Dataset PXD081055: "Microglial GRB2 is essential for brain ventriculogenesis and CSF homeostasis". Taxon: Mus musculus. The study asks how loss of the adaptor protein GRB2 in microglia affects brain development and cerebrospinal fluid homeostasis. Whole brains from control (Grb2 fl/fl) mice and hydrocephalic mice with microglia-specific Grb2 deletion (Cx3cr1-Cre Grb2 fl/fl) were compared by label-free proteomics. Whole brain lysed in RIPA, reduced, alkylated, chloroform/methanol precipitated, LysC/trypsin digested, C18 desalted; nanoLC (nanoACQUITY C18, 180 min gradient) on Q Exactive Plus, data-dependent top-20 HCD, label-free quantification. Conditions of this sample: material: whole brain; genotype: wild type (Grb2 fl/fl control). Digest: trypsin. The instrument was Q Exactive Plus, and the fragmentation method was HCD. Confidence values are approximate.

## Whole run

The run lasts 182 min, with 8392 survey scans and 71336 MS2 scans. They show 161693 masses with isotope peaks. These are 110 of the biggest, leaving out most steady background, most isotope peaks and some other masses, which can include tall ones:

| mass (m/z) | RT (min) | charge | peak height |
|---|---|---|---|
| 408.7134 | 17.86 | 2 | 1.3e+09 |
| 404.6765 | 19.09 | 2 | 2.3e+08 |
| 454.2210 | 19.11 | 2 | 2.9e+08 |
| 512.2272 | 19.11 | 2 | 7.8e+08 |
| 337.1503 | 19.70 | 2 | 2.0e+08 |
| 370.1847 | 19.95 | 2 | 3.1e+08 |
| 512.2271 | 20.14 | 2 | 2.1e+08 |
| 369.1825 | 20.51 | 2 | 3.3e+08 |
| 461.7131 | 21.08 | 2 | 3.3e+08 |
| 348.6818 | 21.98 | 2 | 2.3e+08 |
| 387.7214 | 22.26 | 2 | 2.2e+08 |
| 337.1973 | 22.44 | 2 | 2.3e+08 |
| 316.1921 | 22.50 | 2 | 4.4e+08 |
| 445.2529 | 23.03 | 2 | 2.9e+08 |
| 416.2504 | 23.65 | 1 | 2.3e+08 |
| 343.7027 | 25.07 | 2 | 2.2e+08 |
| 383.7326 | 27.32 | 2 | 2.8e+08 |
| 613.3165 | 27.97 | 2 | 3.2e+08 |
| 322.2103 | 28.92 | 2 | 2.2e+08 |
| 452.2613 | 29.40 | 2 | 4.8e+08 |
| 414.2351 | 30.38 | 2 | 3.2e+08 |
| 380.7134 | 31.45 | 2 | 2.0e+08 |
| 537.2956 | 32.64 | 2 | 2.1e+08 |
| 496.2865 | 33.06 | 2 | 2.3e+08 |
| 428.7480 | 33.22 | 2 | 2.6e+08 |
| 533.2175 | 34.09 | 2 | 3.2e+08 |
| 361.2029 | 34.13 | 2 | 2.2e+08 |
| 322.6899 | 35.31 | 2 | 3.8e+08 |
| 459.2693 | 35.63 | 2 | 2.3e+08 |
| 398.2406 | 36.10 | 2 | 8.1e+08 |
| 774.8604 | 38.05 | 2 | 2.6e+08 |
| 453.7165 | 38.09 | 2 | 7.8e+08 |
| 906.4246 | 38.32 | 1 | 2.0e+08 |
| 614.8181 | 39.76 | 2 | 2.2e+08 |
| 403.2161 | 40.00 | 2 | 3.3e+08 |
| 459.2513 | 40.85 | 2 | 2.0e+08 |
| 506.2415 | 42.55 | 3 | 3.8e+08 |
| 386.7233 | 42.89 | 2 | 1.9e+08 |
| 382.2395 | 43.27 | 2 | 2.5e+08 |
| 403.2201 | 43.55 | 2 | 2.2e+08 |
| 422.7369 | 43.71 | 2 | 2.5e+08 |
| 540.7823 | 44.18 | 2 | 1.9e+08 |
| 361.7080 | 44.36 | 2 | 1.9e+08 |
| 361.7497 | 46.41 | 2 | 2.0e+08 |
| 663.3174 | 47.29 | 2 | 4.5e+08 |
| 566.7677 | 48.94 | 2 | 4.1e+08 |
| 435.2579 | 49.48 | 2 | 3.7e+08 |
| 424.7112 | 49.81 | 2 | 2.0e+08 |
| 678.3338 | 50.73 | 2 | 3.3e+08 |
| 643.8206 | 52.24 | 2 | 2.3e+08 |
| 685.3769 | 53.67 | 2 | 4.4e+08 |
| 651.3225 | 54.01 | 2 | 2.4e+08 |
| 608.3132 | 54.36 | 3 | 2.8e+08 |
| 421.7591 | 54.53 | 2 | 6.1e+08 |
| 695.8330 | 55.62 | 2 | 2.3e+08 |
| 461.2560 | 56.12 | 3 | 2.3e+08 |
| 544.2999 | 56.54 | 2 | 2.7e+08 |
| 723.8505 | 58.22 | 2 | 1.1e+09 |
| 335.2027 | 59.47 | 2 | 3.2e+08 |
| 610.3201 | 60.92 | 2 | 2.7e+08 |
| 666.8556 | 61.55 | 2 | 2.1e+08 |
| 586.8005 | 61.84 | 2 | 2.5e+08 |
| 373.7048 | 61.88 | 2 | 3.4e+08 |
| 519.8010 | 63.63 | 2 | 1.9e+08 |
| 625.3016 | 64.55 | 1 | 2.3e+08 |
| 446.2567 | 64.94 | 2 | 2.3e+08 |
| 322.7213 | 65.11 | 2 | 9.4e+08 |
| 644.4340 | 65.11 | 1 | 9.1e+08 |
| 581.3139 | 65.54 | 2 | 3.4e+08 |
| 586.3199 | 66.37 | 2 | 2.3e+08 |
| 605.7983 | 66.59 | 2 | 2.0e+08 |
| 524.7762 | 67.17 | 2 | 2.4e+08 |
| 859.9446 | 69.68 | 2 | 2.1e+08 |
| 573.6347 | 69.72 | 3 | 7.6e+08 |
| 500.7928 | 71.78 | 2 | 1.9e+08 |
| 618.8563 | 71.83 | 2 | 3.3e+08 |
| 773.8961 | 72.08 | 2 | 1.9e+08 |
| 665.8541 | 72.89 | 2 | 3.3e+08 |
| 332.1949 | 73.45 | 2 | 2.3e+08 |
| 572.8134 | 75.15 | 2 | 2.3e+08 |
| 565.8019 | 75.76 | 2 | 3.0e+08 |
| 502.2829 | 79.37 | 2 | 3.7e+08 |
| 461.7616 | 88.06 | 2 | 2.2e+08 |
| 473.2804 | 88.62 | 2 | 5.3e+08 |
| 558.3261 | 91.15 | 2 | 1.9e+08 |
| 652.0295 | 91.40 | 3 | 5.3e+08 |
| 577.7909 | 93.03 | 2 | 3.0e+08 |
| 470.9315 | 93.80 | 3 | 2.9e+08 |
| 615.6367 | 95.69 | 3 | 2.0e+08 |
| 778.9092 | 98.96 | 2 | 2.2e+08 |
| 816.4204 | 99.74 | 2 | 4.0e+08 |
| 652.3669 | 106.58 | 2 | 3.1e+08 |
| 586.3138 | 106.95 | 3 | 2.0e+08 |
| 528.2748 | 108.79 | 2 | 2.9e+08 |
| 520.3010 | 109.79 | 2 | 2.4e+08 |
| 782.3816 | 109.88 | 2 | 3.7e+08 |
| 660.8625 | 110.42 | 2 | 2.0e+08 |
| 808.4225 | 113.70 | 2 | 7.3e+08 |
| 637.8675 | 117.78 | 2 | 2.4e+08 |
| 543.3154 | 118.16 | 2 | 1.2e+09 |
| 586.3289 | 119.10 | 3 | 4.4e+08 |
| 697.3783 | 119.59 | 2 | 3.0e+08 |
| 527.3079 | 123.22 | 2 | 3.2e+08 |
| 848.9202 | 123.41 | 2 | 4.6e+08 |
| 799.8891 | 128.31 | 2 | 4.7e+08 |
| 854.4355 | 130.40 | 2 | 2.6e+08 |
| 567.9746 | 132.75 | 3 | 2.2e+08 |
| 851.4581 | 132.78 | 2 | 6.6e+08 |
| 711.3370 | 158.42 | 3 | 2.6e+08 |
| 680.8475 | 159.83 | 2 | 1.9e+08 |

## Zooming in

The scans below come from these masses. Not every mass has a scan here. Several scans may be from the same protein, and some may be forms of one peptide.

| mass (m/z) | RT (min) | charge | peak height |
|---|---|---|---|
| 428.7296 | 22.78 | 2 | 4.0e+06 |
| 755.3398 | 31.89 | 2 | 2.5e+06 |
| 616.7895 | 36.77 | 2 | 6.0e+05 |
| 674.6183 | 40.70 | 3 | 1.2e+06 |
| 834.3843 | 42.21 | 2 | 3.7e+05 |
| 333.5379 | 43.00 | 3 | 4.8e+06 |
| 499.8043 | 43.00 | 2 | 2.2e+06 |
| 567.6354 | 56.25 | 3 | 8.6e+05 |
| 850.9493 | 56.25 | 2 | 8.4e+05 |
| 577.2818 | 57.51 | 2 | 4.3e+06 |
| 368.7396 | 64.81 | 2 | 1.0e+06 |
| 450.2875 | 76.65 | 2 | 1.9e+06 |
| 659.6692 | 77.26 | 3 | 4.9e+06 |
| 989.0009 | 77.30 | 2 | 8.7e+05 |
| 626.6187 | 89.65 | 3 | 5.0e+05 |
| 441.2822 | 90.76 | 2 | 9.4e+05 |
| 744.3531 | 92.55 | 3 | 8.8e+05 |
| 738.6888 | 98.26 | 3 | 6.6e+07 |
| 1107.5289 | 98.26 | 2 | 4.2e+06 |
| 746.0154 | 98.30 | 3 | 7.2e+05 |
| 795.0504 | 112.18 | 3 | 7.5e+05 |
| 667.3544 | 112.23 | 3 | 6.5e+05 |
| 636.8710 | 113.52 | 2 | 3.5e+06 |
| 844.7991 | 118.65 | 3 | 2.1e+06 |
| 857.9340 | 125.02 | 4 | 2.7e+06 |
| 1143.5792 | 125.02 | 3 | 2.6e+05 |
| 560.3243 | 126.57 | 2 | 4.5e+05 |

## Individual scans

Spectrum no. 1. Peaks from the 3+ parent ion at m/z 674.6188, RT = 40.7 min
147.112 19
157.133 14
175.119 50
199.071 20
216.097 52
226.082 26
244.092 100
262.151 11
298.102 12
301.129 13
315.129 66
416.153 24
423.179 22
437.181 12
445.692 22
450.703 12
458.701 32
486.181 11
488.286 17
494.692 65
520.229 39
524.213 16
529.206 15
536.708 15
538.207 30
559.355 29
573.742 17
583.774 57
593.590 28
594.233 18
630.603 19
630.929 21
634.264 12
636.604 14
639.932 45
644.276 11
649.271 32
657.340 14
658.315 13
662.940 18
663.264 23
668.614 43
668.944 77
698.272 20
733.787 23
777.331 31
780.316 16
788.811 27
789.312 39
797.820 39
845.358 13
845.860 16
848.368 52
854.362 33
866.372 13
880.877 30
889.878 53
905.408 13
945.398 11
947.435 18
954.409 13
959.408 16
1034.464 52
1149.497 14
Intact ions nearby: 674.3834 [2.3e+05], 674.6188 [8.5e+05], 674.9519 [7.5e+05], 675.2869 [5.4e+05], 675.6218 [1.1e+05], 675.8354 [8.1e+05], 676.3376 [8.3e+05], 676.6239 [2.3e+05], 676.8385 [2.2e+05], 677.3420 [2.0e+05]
Peaks accounted for: -
Matches: no reliable match

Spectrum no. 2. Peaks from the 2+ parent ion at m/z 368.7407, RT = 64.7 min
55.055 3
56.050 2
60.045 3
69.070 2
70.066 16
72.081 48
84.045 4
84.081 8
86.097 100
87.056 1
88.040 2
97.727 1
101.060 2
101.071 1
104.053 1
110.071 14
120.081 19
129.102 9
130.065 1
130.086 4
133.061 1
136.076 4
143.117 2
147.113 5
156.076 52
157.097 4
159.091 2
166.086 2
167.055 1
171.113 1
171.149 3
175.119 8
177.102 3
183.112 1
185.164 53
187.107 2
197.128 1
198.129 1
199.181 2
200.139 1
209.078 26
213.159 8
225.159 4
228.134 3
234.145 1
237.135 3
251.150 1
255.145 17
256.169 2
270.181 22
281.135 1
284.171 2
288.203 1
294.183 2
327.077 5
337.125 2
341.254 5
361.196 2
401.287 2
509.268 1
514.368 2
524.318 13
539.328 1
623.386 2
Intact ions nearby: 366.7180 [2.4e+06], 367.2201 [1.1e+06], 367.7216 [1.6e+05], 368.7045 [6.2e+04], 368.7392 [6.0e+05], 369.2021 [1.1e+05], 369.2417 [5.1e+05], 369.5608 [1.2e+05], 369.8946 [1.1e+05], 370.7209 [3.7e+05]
Peaks accounted for:
156.076 y1 +H
255.145 y2 +V
524.318 y5 +GVL
623.386 y6 +V
213.159 b2 +LV
270.181 b3 +G
237.135 y2-H2O
185.164 a2
129.102 int. VG-CO
157.097 int. VG
72.081 imm V
86.097 imm L/I
110.071 imm H
Matches:
1) LVGVLVH	60%
2) LVGVIVH	35%
The sequence fits with Ile and with Leu.

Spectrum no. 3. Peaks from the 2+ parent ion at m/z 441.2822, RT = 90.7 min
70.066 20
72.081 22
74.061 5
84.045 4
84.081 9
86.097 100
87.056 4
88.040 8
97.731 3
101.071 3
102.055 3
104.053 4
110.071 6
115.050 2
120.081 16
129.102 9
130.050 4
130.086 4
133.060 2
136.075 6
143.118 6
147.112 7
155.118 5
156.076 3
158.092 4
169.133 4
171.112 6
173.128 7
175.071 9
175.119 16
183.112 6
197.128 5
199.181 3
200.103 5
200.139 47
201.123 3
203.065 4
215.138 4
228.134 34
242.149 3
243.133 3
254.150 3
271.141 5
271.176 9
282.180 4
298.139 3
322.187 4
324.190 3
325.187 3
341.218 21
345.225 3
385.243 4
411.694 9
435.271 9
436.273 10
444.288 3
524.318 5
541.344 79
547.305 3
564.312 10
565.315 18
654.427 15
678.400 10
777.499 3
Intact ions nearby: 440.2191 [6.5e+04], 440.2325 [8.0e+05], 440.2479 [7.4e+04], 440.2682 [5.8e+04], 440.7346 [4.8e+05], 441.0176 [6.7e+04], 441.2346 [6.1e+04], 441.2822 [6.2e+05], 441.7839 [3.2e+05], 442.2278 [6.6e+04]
Peaks accounted for:
175.119 y1 +R
345.225 y3 +GL
444.288 y4 +V
541.344 y5 +P
271.176 y5++
654.427 y6 +I
228.134 b2 +NL
341.218 b3 +I
158.092 y1-NH3
524.318 y5-NH3
324.190 b3-NH3
87.056 a1
200.139 a2
143.118 int. GL-CO
169.133 int. PV-CO
171.112 int. GL
197.128 int. PV
254.150 int. PVG
70.066 imm P
72.081 imm V
86.097 imm L/I
Matches:
1) NLIPVGLR	98%

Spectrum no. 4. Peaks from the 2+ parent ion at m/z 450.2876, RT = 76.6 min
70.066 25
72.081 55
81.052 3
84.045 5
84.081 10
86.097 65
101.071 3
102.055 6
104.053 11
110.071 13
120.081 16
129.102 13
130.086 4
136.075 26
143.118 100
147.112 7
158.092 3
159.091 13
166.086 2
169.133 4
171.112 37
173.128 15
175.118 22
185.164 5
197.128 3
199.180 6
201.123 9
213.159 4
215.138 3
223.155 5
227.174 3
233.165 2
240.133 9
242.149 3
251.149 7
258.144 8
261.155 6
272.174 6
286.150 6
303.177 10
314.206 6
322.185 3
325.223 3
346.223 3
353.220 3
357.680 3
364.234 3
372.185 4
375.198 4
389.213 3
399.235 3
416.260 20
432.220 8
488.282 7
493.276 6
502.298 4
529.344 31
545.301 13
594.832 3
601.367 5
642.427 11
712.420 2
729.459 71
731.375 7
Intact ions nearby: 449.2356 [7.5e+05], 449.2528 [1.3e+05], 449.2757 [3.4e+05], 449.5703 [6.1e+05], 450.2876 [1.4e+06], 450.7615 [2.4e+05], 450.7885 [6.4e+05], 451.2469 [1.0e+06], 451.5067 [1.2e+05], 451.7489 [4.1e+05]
Peaks accounted for:
175.118 y1 +R
303.177 y2 +Q
416.260 y3 +L
529.344 y4 +L
642.427 y5 +L
729.459 y6 +S
171.112 b2 +AV
258.144 b3 +S
158.092 y1-NH3
286.150 y2-NH3
399.235 y3-NH3
240.133 b3-H2O
353.220 b4-H2O
143.118 a2
173.128 int. SL-CO
199.180 int. LL-CO
201.123 int. SL
227.174 int. LL
242.149 int. LQ
314.206 int. SLL
72.081 imm V
84.045 imm Q-NH3
86.097 imm L/I
101.071 imm Q
Matches:
1) AVSLLLQR	99%

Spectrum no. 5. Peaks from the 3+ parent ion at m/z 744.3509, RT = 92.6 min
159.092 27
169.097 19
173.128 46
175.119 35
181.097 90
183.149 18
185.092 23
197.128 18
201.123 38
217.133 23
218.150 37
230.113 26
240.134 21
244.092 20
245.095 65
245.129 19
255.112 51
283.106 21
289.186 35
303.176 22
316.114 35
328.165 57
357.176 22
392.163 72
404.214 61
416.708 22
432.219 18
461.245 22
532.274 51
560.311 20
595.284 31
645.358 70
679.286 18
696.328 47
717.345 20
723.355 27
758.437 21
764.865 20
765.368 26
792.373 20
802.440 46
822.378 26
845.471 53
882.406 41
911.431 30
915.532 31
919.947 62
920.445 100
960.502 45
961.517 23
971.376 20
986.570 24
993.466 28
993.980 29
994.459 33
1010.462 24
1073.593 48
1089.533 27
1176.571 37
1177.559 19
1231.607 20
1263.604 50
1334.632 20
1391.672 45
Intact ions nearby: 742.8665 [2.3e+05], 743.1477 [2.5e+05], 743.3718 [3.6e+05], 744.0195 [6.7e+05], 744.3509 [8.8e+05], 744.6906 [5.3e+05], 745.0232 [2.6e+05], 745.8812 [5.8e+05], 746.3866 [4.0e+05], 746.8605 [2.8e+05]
Peaks accounted for:
218.150 y2 +AK
289.186 y3 +A
404.214 y4 +D
532.274 y5 +Q
645.358 y6 +L
758.437 y7 +L
845.471 y8 +S
960.502 y9 +D
1089.533 y10 +E
1176.571 y11 +S
1263.604 y12 +S
1334.632 y13 +A
1391.672 y14 +G
696.328 y14++
764.865 y15++ +H
822.378 y16++ +N[Deamidated]
920.445 y18++ +PV
993.980 y19++ +F
245.095 b2 +M[Oxidation]P
392.163 b3 +F
201.123 y2-NH3
911.431 y18-H2O++
181.097 b2-CH4SO
328.165 b3-CH4SO
197.128 int. PV
217.133 int. PF-CO
244.092 int. QD
245.129 int. PF
357.176 int. LQD
765.368 y15++ M+1
Matches:
1) M[Oxidation]PFPVN[Deamidated]HGASSEDSLLQDAAK	65%
2) M[Oxidation]PFPVNHGASSEDSLLQDAAK picked at isotope +1	30%
The extra dalton could be deamidation or an isotope peak.

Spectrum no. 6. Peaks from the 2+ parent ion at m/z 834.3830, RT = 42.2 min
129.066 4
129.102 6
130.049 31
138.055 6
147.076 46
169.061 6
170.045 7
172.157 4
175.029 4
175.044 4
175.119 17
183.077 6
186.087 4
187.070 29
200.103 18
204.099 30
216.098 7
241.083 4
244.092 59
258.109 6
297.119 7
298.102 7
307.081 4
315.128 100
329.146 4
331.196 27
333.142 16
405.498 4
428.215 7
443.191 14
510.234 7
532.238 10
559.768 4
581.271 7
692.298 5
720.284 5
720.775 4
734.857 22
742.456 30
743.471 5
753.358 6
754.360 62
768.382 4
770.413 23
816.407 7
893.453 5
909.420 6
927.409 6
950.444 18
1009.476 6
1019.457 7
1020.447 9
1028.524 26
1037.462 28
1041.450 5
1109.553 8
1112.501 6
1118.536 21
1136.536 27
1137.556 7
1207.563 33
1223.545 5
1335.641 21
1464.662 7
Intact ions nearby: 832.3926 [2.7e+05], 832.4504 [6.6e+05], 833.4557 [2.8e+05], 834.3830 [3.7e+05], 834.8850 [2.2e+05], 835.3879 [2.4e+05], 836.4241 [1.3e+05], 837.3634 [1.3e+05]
Peaks accounted for:
147.076 y1 +Q
204.099 y2 +G
333.142 y3 +E
532.238 y5 +AQ
1041.450 y10
1112.501 y11 +A
244.092 b2 +NE
315.128 b3 +A
428.215 b4 +I
950.444 b9
1037.462 b10 +S
1136.536 b11 +V
1207.563 b12 +A
1335.641 b13 +Q
1464.662 b14 +E
129.066 y1-H2O
130.049 y1-NH3
186.087 y2-H2O
187.070 y2-NH3
443.191 y4-H2O
1223.545 y12-NH3
297.119 b3-H2O
298.102 b3-NH3
1019.457 b10-H2O
1020.447 b10-NH3
510.234 b10-H2O++
1118.536 b11-H2O
559.768 b11-H2O++
216.098 a2
1009.476 a10
200.103 int. QA
258.109 int. QE
329.146 int. AQE
Matches:
1) NEAIQAAHDSVAQEGQ	99%

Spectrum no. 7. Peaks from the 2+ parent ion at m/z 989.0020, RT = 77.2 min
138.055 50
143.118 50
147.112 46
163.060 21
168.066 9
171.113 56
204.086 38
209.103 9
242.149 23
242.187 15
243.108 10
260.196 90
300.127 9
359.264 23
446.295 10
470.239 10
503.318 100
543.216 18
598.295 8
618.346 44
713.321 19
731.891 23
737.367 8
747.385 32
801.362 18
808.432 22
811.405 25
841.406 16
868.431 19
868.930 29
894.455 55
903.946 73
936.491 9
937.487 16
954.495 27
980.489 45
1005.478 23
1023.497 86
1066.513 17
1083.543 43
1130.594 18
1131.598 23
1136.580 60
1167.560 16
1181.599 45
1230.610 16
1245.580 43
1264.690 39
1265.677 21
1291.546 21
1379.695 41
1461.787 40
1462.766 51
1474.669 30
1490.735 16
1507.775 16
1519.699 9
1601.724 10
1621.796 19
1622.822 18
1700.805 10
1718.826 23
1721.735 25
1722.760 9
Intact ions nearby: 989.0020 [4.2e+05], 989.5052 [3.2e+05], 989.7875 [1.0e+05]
Peaks accounted for:
147.112 y1 +K
260.196 y2 +L
359.264 y3 +V
446.295 y4 +S
503.318 y5 +G
618.346 y6 +D
747.385 y7 +E
894.455 y8 +F
1023.497 y9 +E
1136.580 y10 +L
1264.690 y11 +K
1379.695 y12 +D
1507.775 y13 +Q
1621.796 y14 +N
811.405 y14++
868.431 y15++ +N
903.946 y16++ +A
171.113 b2 +AV
242.149 b3 +A
470.239 b5 +NN
598.295 b6 +Q
713.321 b7 +D
841.406 b8 +K
954.495 b9 +L
1083.543 b10 +E
1230.610 b11 +F
1474.669 b13 +ED
242.187 y2-H2O
1005.478 y9-H2O
1490.735 y13-NH3
1718.826 y15-NH3
936.491 b9-H2O
1066.513 b10-NH3
1601.724 b15-NH3
801.362 b15-NH3++
143.118 a2
980.489 prec-NH3++
243.108 int. NQ
300.127 int. ANN
868.930 y15++ M+1
Matches:
1) AVANNQDKLEFEDGSVLK	99%

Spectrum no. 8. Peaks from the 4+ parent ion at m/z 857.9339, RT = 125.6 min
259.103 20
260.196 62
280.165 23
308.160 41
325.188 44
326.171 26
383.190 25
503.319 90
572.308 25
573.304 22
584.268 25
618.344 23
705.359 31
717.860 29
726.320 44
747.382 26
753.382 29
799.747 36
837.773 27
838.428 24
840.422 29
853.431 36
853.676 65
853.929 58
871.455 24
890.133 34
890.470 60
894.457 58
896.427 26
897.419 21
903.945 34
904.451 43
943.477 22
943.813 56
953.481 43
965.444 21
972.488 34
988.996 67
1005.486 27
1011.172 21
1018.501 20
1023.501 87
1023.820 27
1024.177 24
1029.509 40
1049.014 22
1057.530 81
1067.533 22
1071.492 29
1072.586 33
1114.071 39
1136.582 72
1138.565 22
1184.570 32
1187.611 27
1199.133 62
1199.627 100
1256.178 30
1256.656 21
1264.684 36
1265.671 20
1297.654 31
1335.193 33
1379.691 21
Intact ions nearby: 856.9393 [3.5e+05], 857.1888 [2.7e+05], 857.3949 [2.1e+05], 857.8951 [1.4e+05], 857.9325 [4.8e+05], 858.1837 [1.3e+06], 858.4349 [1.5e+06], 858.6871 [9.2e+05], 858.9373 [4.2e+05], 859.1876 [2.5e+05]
Relative to scan 7, the neutral mass is about 1451.72 Da heavier. Recurring here: that scan's y6, y7, y8, y9, y10, y11, y12 and y16++.
Peaks accounted for:
260.196 y2 +LK
503.319 y5 +GSV
618.344 y6 +D
747.382 y7 +E
894.457 y8 +F
1023.501 y9 +E
1136.582 y10 +L
1264.684 y11 +K
1379.691 y12 +D
903.945 y16++
953.481 y17++ +V
988.996 y18++ +A
1057.530 y19++ +H
705.359 y19+++
1114.071 y20++ +I
1199.133 y22++ +GL
799.747 y22+++
890.133 y25+++ +GTI
943.477 y26+++ +C[Carbamidomethyl]
972.488 y27+++ +S
1029.509 y29+++ +GN
904.451 b18++
1005.486 y9-H2O
1049.014 y19-NH3++
325.188 b3-H2O
326.171 b3-NH3
383.190 b4-NH3
584.268 b6-NH3
1071.492 b11-H2O
1184.570 b12-H2O
1297.654 b13-H2O
717.860 b14-H2O++
753.382 b15-H2O++
838.428 b17-H2O++
1138.565 b22-NH3++
853.431 prec-H2O++++
853.676 prec-NH3++++
259.103 int. GNS
853.929 prec-NH3++++ M+1
890.470 y25+++ M+1
943.813 y26+++ M+1
1199.627 y22++ M+1
Matches:
1) QTIGNSC[Carbamidomethyl]GTIGLIHAVANNQDKLEFEDGSVLK	99%

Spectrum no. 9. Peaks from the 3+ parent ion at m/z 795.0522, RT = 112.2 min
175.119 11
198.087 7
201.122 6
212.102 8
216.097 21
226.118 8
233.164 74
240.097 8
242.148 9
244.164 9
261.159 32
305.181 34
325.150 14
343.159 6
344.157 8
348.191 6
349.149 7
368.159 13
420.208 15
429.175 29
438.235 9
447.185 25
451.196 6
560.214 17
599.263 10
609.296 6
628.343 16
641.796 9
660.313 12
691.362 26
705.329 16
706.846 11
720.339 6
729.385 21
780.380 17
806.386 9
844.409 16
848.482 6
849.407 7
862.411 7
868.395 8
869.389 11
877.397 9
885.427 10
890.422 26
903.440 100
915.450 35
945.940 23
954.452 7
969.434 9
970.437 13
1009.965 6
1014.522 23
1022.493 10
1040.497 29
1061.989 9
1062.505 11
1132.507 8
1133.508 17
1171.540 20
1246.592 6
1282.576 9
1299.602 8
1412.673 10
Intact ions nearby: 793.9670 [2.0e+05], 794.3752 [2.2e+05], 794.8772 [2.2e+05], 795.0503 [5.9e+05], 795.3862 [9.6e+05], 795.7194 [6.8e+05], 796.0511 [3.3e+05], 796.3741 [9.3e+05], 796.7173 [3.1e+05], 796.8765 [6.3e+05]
Peaks accounted for:
305.181 y3 +GTK
420.208 y4 +D
691.362 y7 +GTI
806.386 y8 +D
903.440 y9 +P
1040.497 y10 +H
1171.540 y11 +M
1299.602 y12 +Q
1412.673 y13 +L
706.846 y13++
780.380 y14++ +F
890.422 y16++ +GY
954.452 y17++ +Q
1061.989 y19++ +SQ
261.159 b2 +LF
348.191 b3 +S
885.427 y9-H2O
1022.493 y10-H2O
1282.576 y12-NH3
641.796 y12-NH3++
945.940 y17-NH3++
1009.965 y18-NH3++
233.164 a2
198.087 int. SQ-H2O
216.097 int. SQ
242.148 int. LQ
344.157 int. SQQ
349.149 int. QGY
368.159 int. GYF
599.263 int. PDGTID
Matches:
1) LFSQQGYFLQMHPDGTIDGTK	99%

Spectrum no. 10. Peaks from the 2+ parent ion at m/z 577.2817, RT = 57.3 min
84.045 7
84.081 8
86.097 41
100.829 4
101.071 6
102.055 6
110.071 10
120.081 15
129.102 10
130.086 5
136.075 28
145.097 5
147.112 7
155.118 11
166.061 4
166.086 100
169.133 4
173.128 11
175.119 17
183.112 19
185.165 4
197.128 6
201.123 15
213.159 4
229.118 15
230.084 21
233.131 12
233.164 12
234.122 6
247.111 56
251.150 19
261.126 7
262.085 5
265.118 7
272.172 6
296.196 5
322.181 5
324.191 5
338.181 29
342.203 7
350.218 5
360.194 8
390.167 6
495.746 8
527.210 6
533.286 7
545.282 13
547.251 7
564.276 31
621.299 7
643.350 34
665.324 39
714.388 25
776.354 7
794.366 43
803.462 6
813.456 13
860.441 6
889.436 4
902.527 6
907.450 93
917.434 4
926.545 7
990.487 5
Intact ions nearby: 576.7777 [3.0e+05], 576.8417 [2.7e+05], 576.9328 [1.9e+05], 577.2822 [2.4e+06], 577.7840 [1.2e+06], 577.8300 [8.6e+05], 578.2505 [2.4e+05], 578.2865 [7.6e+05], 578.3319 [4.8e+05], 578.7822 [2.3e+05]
Peaks accounted for:
175.119 y1 +R
338.181 y2 +Y
564.276 y4 +PE
665.324 y5 +T
794.366 y6 +E
907.450 y7 +L
247.111 b2 +VM[Oxidation]
360.194 b3 +L
547.251 y4-NH3
776.354 y6-H2O
889.436 y7-H2O
990.487 y8-CH4SO
183.112 b2-CH4SO
296.196 b3-CH4SO
545.282 prec-CH4SO++
233.131 int. M[Oxidation]L-CO
261.126 int. M[Oxidation]L
390.167 int. M[Oxidation]LE
84.045 imm E-H2O
86.097 imm L/I
102.055 imm E
136.075 imm Y
Matches:
1) VM[Oxidation]LETPEYR	99%

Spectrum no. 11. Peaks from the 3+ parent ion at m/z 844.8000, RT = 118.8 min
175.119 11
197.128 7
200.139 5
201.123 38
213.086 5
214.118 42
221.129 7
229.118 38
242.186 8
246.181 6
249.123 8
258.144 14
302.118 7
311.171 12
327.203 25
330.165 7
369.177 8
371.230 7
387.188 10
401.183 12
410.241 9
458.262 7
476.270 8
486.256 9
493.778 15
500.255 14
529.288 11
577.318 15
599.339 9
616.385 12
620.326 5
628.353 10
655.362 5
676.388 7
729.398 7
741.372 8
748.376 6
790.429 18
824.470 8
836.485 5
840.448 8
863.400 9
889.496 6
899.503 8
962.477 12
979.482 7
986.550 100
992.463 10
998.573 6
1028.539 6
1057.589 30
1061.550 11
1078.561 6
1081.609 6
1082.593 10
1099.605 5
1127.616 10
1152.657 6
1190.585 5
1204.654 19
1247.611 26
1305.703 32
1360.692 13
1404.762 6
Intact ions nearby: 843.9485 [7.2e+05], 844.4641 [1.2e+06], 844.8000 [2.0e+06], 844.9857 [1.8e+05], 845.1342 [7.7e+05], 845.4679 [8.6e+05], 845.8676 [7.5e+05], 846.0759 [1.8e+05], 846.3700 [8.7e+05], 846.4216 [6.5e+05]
Peaks accounted for: -
Matches: unidentified
Seems to contain ions of: VNIIGEVVDQGSTDLK, charge 2, m/z 843.95; its peaks: b2 214.118, b3 327.203, y4 476.270, y6 620.326, y9 962.477, y10 1061.550, y11 1190.585, y12 1247.611, y13 1360.692

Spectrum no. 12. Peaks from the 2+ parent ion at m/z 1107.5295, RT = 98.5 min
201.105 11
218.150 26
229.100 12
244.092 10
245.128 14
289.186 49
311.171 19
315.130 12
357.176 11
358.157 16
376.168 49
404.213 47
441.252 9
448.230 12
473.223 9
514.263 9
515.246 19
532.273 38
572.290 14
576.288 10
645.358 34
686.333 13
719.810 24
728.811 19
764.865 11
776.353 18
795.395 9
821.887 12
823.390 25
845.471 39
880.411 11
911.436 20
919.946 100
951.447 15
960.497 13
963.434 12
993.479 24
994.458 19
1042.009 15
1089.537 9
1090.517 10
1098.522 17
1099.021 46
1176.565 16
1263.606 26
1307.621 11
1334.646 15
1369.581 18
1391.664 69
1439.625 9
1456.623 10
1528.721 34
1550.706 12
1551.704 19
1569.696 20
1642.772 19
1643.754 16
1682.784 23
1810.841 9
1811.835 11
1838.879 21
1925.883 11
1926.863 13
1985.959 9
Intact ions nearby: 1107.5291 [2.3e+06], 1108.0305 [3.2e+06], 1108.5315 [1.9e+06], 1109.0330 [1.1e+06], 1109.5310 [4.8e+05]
Peaks accounted for:
218.150 y2 +AK
289.186 y3 +A
404.213 y4 +D
532.273 y5 +Q
645.358 y6 +L
845.471 y8 +SL
960.497 y9 +D
1089.537 y10 +E
1176.565 y11 +S
1263.606 y12 +S
1334.646 y13 +A
1391.664 y14 +G
1528.721 y15 +H
764.865 y15++
1642.772 y16 +N
821.887 y16++
1838.879 y18 +PV
919.946 y18++
1985.959 y19 +F
993.479 y19++
1042.009 y20++ +P
229.100 b2 +MP
376.168 b3 +F
473.223 b4 +P
572.290 b5 +V
686.333 b6 +N
823.390 b7 +H
880.411 b8 +G
951.447 b9 +A
1369.581 b13
1456.623 b14 +S
728.811 b14++
1569.696 b15 +L
1682.784 b16 +L
1810.841 b17 +Q
1925.883 b18 +D
963.434 b18++
514.263 y5-H2O
515.246 y5-NH3
911.436 y18-NH3++
358.157 b3-H2O
719.810 b14-H2O++
776.353 b15-H2O++
201.105 a2
795.395 a7
1098.522 prec-H2O++
1099.021 prec-NH3++
244.092 int. QD
245.128 int. PF
311.171 int. PVN
315.130 int. QDA
357.176 int. LQD
441.252 int. PFPV
448.230 int. PVNH
576.288 int. PVNHGA
1811.835 b17 M+1
Matches:
1) MPFPVNHGASSEDSLLQDAAK	99%

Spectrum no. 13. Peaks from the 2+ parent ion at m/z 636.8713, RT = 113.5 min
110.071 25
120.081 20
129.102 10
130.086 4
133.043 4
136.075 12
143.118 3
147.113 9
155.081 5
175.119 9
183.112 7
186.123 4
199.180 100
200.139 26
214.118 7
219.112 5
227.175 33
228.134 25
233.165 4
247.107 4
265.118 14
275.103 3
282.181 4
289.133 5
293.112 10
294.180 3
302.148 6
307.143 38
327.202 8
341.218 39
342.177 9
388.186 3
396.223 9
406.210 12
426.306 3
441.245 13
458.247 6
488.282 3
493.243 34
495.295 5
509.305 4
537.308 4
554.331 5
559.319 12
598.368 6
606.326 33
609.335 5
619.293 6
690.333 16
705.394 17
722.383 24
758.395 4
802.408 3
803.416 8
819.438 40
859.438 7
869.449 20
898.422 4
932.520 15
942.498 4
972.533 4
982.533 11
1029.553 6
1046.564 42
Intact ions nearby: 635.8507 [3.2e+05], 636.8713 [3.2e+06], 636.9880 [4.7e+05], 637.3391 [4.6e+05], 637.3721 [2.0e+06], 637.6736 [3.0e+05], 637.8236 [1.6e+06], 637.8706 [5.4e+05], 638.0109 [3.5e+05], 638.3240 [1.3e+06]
Peaks accounted for:
147.113 y1 +K
307.143 y2 +C[Carbamidomethyl]
406.210 y3 +V
493.243 y4 +S
606.326 y5 +L
705.394 y6 +V
819.438 y7 +N
932.520 y8 +I
1046.564 y9 +N
227.175 b2 +LI
341.218 b3 +N
129.102 y1-H2O
130.086 y1-NH3
289.133 y2-H2O
802.408 y7-NH3
458.247 y8-NH3++
199.180 a2
186.123 int. NV-CO
200.139 int. IN-CO
214.118 int. NV
228.134 int. IN
327.202 int. INV
342.177 int. NIN
441.245 int. NINV
133.043 imm C(cam)
Matches:
1) LININVLSVC[Carbamidomethyl]K	99%
Probably mixed in: EYLFYAEALR, charge 2, m/z 637.82; its peaks: y1 175.119, b2 293.112, y4 488.282, y5 559.319, y6 722.383, y7 869.449, y8 982.533

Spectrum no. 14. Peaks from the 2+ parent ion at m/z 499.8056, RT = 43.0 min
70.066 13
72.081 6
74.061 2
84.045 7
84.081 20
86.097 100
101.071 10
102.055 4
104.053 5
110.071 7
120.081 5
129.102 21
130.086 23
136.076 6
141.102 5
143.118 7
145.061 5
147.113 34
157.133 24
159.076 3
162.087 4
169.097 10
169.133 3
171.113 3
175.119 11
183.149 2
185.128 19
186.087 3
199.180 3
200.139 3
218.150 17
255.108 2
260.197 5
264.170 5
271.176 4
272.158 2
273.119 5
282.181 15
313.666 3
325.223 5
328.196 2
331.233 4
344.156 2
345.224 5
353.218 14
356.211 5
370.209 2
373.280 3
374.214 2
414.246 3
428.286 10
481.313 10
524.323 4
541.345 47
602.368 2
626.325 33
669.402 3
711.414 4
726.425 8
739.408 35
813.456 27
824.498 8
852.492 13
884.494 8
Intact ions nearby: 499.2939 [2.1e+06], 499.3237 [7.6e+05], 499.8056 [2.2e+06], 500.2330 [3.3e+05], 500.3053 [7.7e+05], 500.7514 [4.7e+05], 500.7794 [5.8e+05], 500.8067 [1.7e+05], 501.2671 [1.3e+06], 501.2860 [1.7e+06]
Peaks accounted for:
147.113 y1 +K
260.197 y2 +I
373.280 y3 +L
171.113 b2 +LG
414.246 b4 +SR
626.325 b6 +PD
313.666 b6++
739.408 b7 +L
370.209 b7++
852.492 b8 +I
129.102 y1-H2O
130.086 y1-NH3
143.118 a2
711.414 a7
824.498 a8
145.061 int. GS
70.066 imm P
84.081 imm K-NH3
86.097 imm L/I
Matches:
1) LGSRPDLIK	98%

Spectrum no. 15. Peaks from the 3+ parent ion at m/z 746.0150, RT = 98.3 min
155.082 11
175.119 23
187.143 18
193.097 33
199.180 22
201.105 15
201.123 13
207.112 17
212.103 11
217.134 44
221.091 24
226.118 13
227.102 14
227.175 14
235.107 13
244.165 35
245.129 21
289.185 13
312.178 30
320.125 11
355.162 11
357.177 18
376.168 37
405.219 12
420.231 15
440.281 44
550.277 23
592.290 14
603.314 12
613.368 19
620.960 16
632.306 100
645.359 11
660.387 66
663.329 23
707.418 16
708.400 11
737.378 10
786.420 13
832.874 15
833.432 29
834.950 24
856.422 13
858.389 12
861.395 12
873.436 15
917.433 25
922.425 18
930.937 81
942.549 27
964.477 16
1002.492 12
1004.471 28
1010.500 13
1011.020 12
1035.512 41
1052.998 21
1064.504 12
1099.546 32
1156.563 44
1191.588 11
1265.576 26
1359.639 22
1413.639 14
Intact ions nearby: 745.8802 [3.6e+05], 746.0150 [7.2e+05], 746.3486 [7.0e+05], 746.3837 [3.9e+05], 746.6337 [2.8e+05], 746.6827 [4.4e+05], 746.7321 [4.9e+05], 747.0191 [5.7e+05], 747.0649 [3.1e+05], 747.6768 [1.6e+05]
Peaks accounted for:
289.185 y3 +AAK
645.359 y6 +LQD
1413.639 y14
832.874 y16++ +NH
930.937 y18++ +PV
620.960 y18+++
1004.471 y19++ +F
1052.998 y20++ +P
376.168 b3 +MPF
201.123 y2-NH3
964.477 y9-H2O
922.425 y18-NH3++
201.105 a2
Matches:
1) MPFPVNHGASSEDSLLQDAAK plus a sodium ion in place of a proton (+21.982 Da), site not determined	40%
2) none of these	60%

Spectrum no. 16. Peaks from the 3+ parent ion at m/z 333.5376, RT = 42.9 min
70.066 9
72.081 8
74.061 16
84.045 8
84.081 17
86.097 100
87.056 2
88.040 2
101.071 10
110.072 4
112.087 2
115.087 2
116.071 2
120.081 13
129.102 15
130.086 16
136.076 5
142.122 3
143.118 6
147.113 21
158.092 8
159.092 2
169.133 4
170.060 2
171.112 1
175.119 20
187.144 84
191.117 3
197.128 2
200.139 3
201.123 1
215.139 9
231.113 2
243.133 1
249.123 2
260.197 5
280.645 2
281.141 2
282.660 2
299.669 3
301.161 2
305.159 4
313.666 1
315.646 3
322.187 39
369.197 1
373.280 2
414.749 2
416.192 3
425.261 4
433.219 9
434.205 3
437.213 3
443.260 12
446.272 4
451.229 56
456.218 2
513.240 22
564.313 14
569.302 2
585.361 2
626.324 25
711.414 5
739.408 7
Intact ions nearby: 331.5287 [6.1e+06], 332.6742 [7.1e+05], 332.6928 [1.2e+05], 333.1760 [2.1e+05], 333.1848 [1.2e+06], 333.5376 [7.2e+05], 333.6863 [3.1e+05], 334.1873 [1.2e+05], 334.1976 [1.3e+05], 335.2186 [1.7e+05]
The same neutral mass as scan 14, at another charge and at about the same time. Recurring here: scan 14's b2, b6, b6++, b7, y1, y2 and y3.
Peaks accounted for:
147.113 y1 +K
74.061 y1++
260.197 y2 +I
373.280 y3 +L
187.144 y3++
585.361 y5 +PD
414.749 y7++ +SR
443.260 y8++ +G
171.112 b2 +LG
626.324 b6
313.666 b6++
739.408 b7 +L
129.102 y1-H2O
130.086 y1-NH3
143.118 a2
711.414 a7
301.161 int. GSR
456.218 int. SRPD
70.066 imm P
84.081 imm K-NH3
86.097 imm L/I
88.040 imm D
112.087 imm R-NH3
Matches:
1) LGSRPDLIK	99%

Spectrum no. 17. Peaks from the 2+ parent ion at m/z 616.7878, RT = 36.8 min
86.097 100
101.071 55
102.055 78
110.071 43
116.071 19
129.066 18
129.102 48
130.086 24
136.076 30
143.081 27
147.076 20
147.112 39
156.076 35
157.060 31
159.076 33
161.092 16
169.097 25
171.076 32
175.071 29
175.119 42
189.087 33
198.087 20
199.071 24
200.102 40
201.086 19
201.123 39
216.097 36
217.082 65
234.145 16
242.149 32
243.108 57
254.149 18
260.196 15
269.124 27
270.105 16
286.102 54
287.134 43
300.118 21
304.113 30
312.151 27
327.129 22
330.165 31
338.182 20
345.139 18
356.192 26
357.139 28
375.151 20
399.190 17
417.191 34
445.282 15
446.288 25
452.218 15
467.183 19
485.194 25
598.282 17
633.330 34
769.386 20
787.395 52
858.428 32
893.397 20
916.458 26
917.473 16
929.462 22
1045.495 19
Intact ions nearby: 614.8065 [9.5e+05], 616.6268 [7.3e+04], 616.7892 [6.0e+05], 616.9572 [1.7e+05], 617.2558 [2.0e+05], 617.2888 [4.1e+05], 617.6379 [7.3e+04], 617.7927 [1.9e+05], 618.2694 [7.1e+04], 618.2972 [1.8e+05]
Peaks accounted for:
156.076 y1 +H
243.108 y2 +S
356.192 y3 +I
787.395 y8
858.428 y9 +A
929.462 y10 +A
175.071 b2 +SS
304.113 b3 +E
375.151 b4 +A
338.182 y3-H2O
769.386 y8-H2O
157.060 b2-H2O
286.102 b3-H2O
357.139 b4-H2O
485.194 b6-H2O
147.076 a2
198.087 int. AGS-H2O
200.102 int. AAG
216.097 int. AGS
287.134 int. AAGS
86.097 imm L/I
102.055 imm E
110.071 imm H
Matches:
1) SSEAAGSSSLISH	99%

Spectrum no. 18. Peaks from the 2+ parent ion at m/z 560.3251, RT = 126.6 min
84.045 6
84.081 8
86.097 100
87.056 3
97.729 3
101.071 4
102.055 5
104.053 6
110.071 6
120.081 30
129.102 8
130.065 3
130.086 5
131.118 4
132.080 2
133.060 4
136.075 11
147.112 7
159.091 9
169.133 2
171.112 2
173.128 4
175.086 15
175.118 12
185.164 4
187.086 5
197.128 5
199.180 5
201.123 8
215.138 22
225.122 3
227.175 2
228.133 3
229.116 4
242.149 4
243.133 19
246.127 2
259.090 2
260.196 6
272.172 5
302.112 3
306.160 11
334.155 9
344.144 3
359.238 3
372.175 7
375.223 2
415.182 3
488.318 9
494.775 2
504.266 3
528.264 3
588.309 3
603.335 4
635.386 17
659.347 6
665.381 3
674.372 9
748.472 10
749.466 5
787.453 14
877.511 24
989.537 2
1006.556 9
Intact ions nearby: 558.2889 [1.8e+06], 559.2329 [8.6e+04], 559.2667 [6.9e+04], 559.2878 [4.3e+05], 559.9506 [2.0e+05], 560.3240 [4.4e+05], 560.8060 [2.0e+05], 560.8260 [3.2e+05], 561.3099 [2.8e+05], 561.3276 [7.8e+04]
Peaks accounted for:
175.118 y1 +R
488.318 y4 +SII
635.386 y5 +F
748.472 y6 +L
877.511 y7 +E
1006.556 y8 +E
243.133 b2 +IE
372.175 b3 +E
989.537 y8-NH3
494.775 y8-H2O++
225.122 b2-H2O
215.138 a2
173.128 int. SI-CO
199.180 int. II-CO
201.123 int. SI
227.175 int. II
259.090 int. EE
84.045 imm E-H2O
86.097 imm L/I
102.055 imm E
120.081 imm F
Matches:
1) IEELFSIIR	99%
Probably mixed in: FWLAVEDLK, charge 2, m/z 560.81; its peaks: y1 147.112, y2 260.196, b2 334.155, y3 375.223, y4 504.266, y5 603.335, y6 674.372, y7 787.453

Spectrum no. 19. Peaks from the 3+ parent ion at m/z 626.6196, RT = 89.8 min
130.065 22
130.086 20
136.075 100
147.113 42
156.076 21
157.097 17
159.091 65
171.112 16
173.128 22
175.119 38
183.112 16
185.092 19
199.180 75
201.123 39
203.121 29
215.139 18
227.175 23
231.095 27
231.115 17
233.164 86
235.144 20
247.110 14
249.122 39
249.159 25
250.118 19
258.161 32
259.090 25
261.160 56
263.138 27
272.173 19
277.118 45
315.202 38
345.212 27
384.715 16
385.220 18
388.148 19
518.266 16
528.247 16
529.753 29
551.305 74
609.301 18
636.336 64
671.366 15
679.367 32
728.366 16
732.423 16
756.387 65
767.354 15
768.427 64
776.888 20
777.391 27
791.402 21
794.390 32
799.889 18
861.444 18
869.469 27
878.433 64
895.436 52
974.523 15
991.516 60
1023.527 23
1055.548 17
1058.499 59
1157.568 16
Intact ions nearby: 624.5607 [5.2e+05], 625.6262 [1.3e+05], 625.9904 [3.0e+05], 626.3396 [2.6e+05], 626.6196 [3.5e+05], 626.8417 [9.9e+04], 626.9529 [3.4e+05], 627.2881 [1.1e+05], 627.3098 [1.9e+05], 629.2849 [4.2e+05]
Peaks accounted for:
175.119 y1 +R
551.305 y5
679.367 y6 +Q
794.390 y7 +D
895.436 y8 +T
1058.499 y9 +Y
529.753 y9++
1157.568 y10 +V
259.090 b2 +EE
388.148 b3-H2O
231.095 a2
136.075 imm Y
159.091 imm W
Matches:
1) EEFEWVYTDQPHAAR	99%

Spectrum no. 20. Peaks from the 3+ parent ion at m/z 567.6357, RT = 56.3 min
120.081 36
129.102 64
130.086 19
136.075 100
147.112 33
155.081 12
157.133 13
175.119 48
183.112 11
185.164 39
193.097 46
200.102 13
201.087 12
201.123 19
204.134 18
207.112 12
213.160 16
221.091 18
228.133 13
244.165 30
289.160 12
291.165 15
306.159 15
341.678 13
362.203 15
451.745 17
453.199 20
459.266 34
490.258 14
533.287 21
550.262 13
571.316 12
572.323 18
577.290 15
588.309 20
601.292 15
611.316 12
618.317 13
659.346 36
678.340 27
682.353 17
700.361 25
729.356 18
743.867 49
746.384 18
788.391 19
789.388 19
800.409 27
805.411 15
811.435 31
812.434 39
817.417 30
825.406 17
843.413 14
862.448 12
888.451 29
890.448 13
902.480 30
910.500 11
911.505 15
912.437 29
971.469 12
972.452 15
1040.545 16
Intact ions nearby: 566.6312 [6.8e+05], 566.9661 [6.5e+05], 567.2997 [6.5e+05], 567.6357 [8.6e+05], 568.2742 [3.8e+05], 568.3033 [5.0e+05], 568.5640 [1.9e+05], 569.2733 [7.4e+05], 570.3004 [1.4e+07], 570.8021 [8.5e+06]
Peaks accounted for:
147.112 y1 +K
204.134 y2 +G
291.165 y3 +S
362.203 y4 +A
490.258 y5 +Q
618.317 y6 +Q
746.384 y7 +Q
817.417 y8 +A
888.451 y9 +A
700.361 b7
129.102 y1-H2O
130.086 y1-NH3
601.292 y6-NH3
729.356 y7-NH3
611.316 b6-H2O
682.353 b7-H2O
Matches:
1) QSAQLTALAAQQQASGK	99%
Probably mixed in: GVALPETIEEAENLGR, charge 3, m/z 566.63; its peaks: y1 175.119, b3 228.133, y4 459.266, y5 588.309, y6 659.346, y7 788.391

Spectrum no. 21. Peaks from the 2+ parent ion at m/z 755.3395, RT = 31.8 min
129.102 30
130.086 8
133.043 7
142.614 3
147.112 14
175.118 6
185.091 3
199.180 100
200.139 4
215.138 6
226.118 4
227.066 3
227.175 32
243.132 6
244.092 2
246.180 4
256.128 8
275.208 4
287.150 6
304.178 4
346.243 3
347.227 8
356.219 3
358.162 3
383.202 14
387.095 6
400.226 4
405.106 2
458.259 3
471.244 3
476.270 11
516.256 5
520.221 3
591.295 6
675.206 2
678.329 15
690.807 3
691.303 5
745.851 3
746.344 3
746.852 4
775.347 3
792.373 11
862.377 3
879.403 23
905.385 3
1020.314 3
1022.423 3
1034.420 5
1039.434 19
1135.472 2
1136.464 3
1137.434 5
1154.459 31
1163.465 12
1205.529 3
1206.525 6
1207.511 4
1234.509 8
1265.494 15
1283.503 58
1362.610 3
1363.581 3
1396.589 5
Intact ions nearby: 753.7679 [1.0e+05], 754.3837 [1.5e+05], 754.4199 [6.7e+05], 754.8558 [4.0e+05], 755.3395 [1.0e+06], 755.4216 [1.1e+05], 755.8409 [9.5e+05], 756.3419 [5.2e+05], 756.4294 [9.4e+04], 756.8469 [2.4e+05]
Peaks accounted for:
147.112 y1 +K
246.180 y2 +V
347.227 y3 +T
476.270 y4 +E
591.295 y5 +D
678.329 y6 +S
792.373 y7 +N
879.403 y8 +S
1039.434 y9 +C[Carbamidomethyl]
520.221 y9++
1154.459 y10 +D
1283.503 y11 +E
1396.589 y12 +I
227.175 b2 +II
356.219 b3 +E
471.244 b4 +D
129.102 y1-H2O
130.086 y1-NH3
458.259 y4-H2O
775.347 y7-NH3
862.377 y8-NH3
1137.434 y10-NH3
1265.494 y11-H2O
199.180 a2
215.138 int. IE-CO
243.132 int. IE
358.162 int. IED
387.095 int. EDC[Carbamidomethyl]-H2O
405.106 int. EDC[Carbamidomethyl]
133.043 imm C(cam)
Matches:
1) IIEDC[Carbamidomethyl]SNSDETVK	99%

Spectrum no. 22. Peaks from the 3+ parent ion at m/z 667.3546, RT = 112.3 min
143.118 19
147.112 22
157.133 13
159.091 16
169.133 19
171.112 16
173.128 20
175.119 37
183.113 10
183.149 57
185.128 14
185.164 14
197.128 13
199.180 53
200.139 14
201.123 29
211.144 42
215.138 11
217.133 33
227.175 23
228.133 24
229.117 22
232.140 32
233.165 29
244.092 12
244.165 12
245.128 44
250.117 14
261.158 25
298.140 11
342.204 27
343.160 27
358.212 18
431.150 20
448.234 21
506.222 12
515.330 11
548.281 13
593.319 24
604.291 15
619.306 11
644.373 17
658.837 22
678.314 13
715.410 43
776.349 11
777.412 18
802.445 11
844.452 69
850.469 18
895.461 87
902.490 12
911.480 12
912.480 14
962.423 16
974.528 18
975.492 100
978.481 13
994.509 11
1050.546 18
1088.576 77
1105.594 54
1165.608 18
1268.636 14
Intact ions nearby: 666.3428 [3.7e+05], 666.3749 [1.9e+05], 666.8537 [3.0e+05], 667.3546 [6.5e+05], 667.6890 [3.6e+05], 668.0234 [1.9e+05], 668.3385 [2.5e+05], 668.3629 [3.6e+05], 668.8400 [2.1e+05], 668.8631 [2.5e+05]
Peaks accounted for:
147.112 y1 +K
261.158 y2 +N
448.234 y8++
227.175 b2 +II
342.204 b3 +D
895.461 b7
1105.594 b9 +PI
975.492 b8-NH3
1088.576 b9-NH3
199.180 a2
298.140 int. PEA
343.160 int. DIN
506.222 int. DINY
548.281 int. PEAHL
Matches:
1) IIDINYYPIPEAHLSNK	90%

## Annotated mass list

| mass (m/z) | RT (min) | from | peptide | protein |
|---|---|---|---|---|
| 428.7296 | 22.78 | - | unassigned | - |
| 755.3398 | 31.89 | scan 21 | IIEDC[Carbamidomethyl]SNSDETVK | Usp9x |
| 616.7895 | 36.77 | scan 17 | SSEAAGSSSLISH | Tbc1d24 |
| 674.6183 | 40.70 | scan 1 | unassigned | - |
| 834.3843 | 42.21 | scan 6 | NEAIQAAHDSVAQEGQ | Uchl1 |
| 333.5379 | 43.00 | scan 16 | LGSRPDLIK | Hsdl1 |
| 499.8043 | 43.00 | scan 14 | LGSRPDLIK | Hsdl1 |
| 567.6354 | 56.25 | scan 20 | QSAQLTALAAQQQASGK | Syap1 |
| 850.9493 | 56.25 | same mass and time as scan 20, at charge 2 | QSAQLTALAAQQQASGK | Syap1 |
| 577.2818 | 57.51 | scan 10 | VM[Oxidation]LETPEYR | Cyrib (or a close relative) |
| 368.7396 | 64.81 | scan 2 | LVGVLVH (I or L uncertain) | Usp9x (or a close relative) |
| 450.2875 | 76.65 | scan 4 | AVSLLLQR | Acbd6 |
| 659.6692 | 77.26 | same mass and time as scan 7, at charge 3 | AVANNQDKLEFEDGSVLK | Uchl1 |
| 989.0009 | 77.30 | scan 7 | AVANNQDKLEFEDGSVLK | Uchl1 |
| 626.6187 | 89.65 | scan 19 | EEFEWVYTDQPHAAR | Degs1 |
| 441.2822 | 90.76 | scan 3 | NLIPVGLR | Fgf12 (or a close relative) |
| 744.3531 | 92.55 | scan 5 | M[Oxidation]PFPVN[Deamidated]HGASSEDSLLQDAAK (uncertain) | Uchl1 |
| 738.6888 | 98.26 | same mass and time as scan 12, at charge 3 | MPFPVNHGASSEDSLLQDAAK | Uchl1 |
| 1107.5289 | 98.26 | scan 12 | MPFPVNHGASSEDSLLQDAAK | Uchl1 |
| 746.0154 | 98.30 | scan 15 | MPFPVNHGASSEDSLLQDAAK, carrying a sodium ion in place of a proton (+21.982 Da) at an undetermined site (only a guess) | Uchl1, if the peptide is right |
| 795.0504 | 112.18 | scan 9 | LFSQQGYFLQMHPDGTIDGTK | Fgf12 |
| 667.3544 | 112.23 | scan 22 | IIDINYYPIPEAHLSNK | Rrm1 |
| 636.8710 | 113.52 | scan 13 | LININVLSVC[Carbamidomethyl]K | Hsd17b12 |
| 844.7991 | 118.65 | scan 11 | unassigned | - |
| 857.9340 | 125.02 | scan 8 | QTIGNSC[Carbamidomethyl]GTIGLIHAVANNQDKLEFEDGSVLK | Uchl1 |
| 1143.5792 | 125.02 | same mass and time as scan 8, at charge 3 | QTIGNSC[Carbamidomethyl]GTIGLIHAVANNQDKLEFEDGSVLK | Uchl1 |
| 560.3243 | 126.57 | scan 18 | IEELFSIIR | Anapc2 |

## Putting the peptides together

- Scans 2 and 21: 2 peptides of Ubiquitin carboxyl-terminal hydrolase 9X (Usp9x, P70398). These scans cover residues 1865-1871 and 2289-2301 of its 2559 residues. 1 of the peptides could also come from a close relative.
- Scans 3 and 9: 2 peptides of Fibroblast growth factor 12 (Fgf12, P61329). These scans cover residues 77-97 and 107-114 of its 243 residues. 1 of the peptides could also come from a close relative.
- Scans 5, 6, 7, 8 and 12: 4 peptides of Ubiquitin carboxyl-terminal hydrolase isozyme L1 (Uchl1, Q9R0P9). These scans cover residues 84-115, 136-151 and 179-199 of its 223 residues. Scan 15 may belong here too.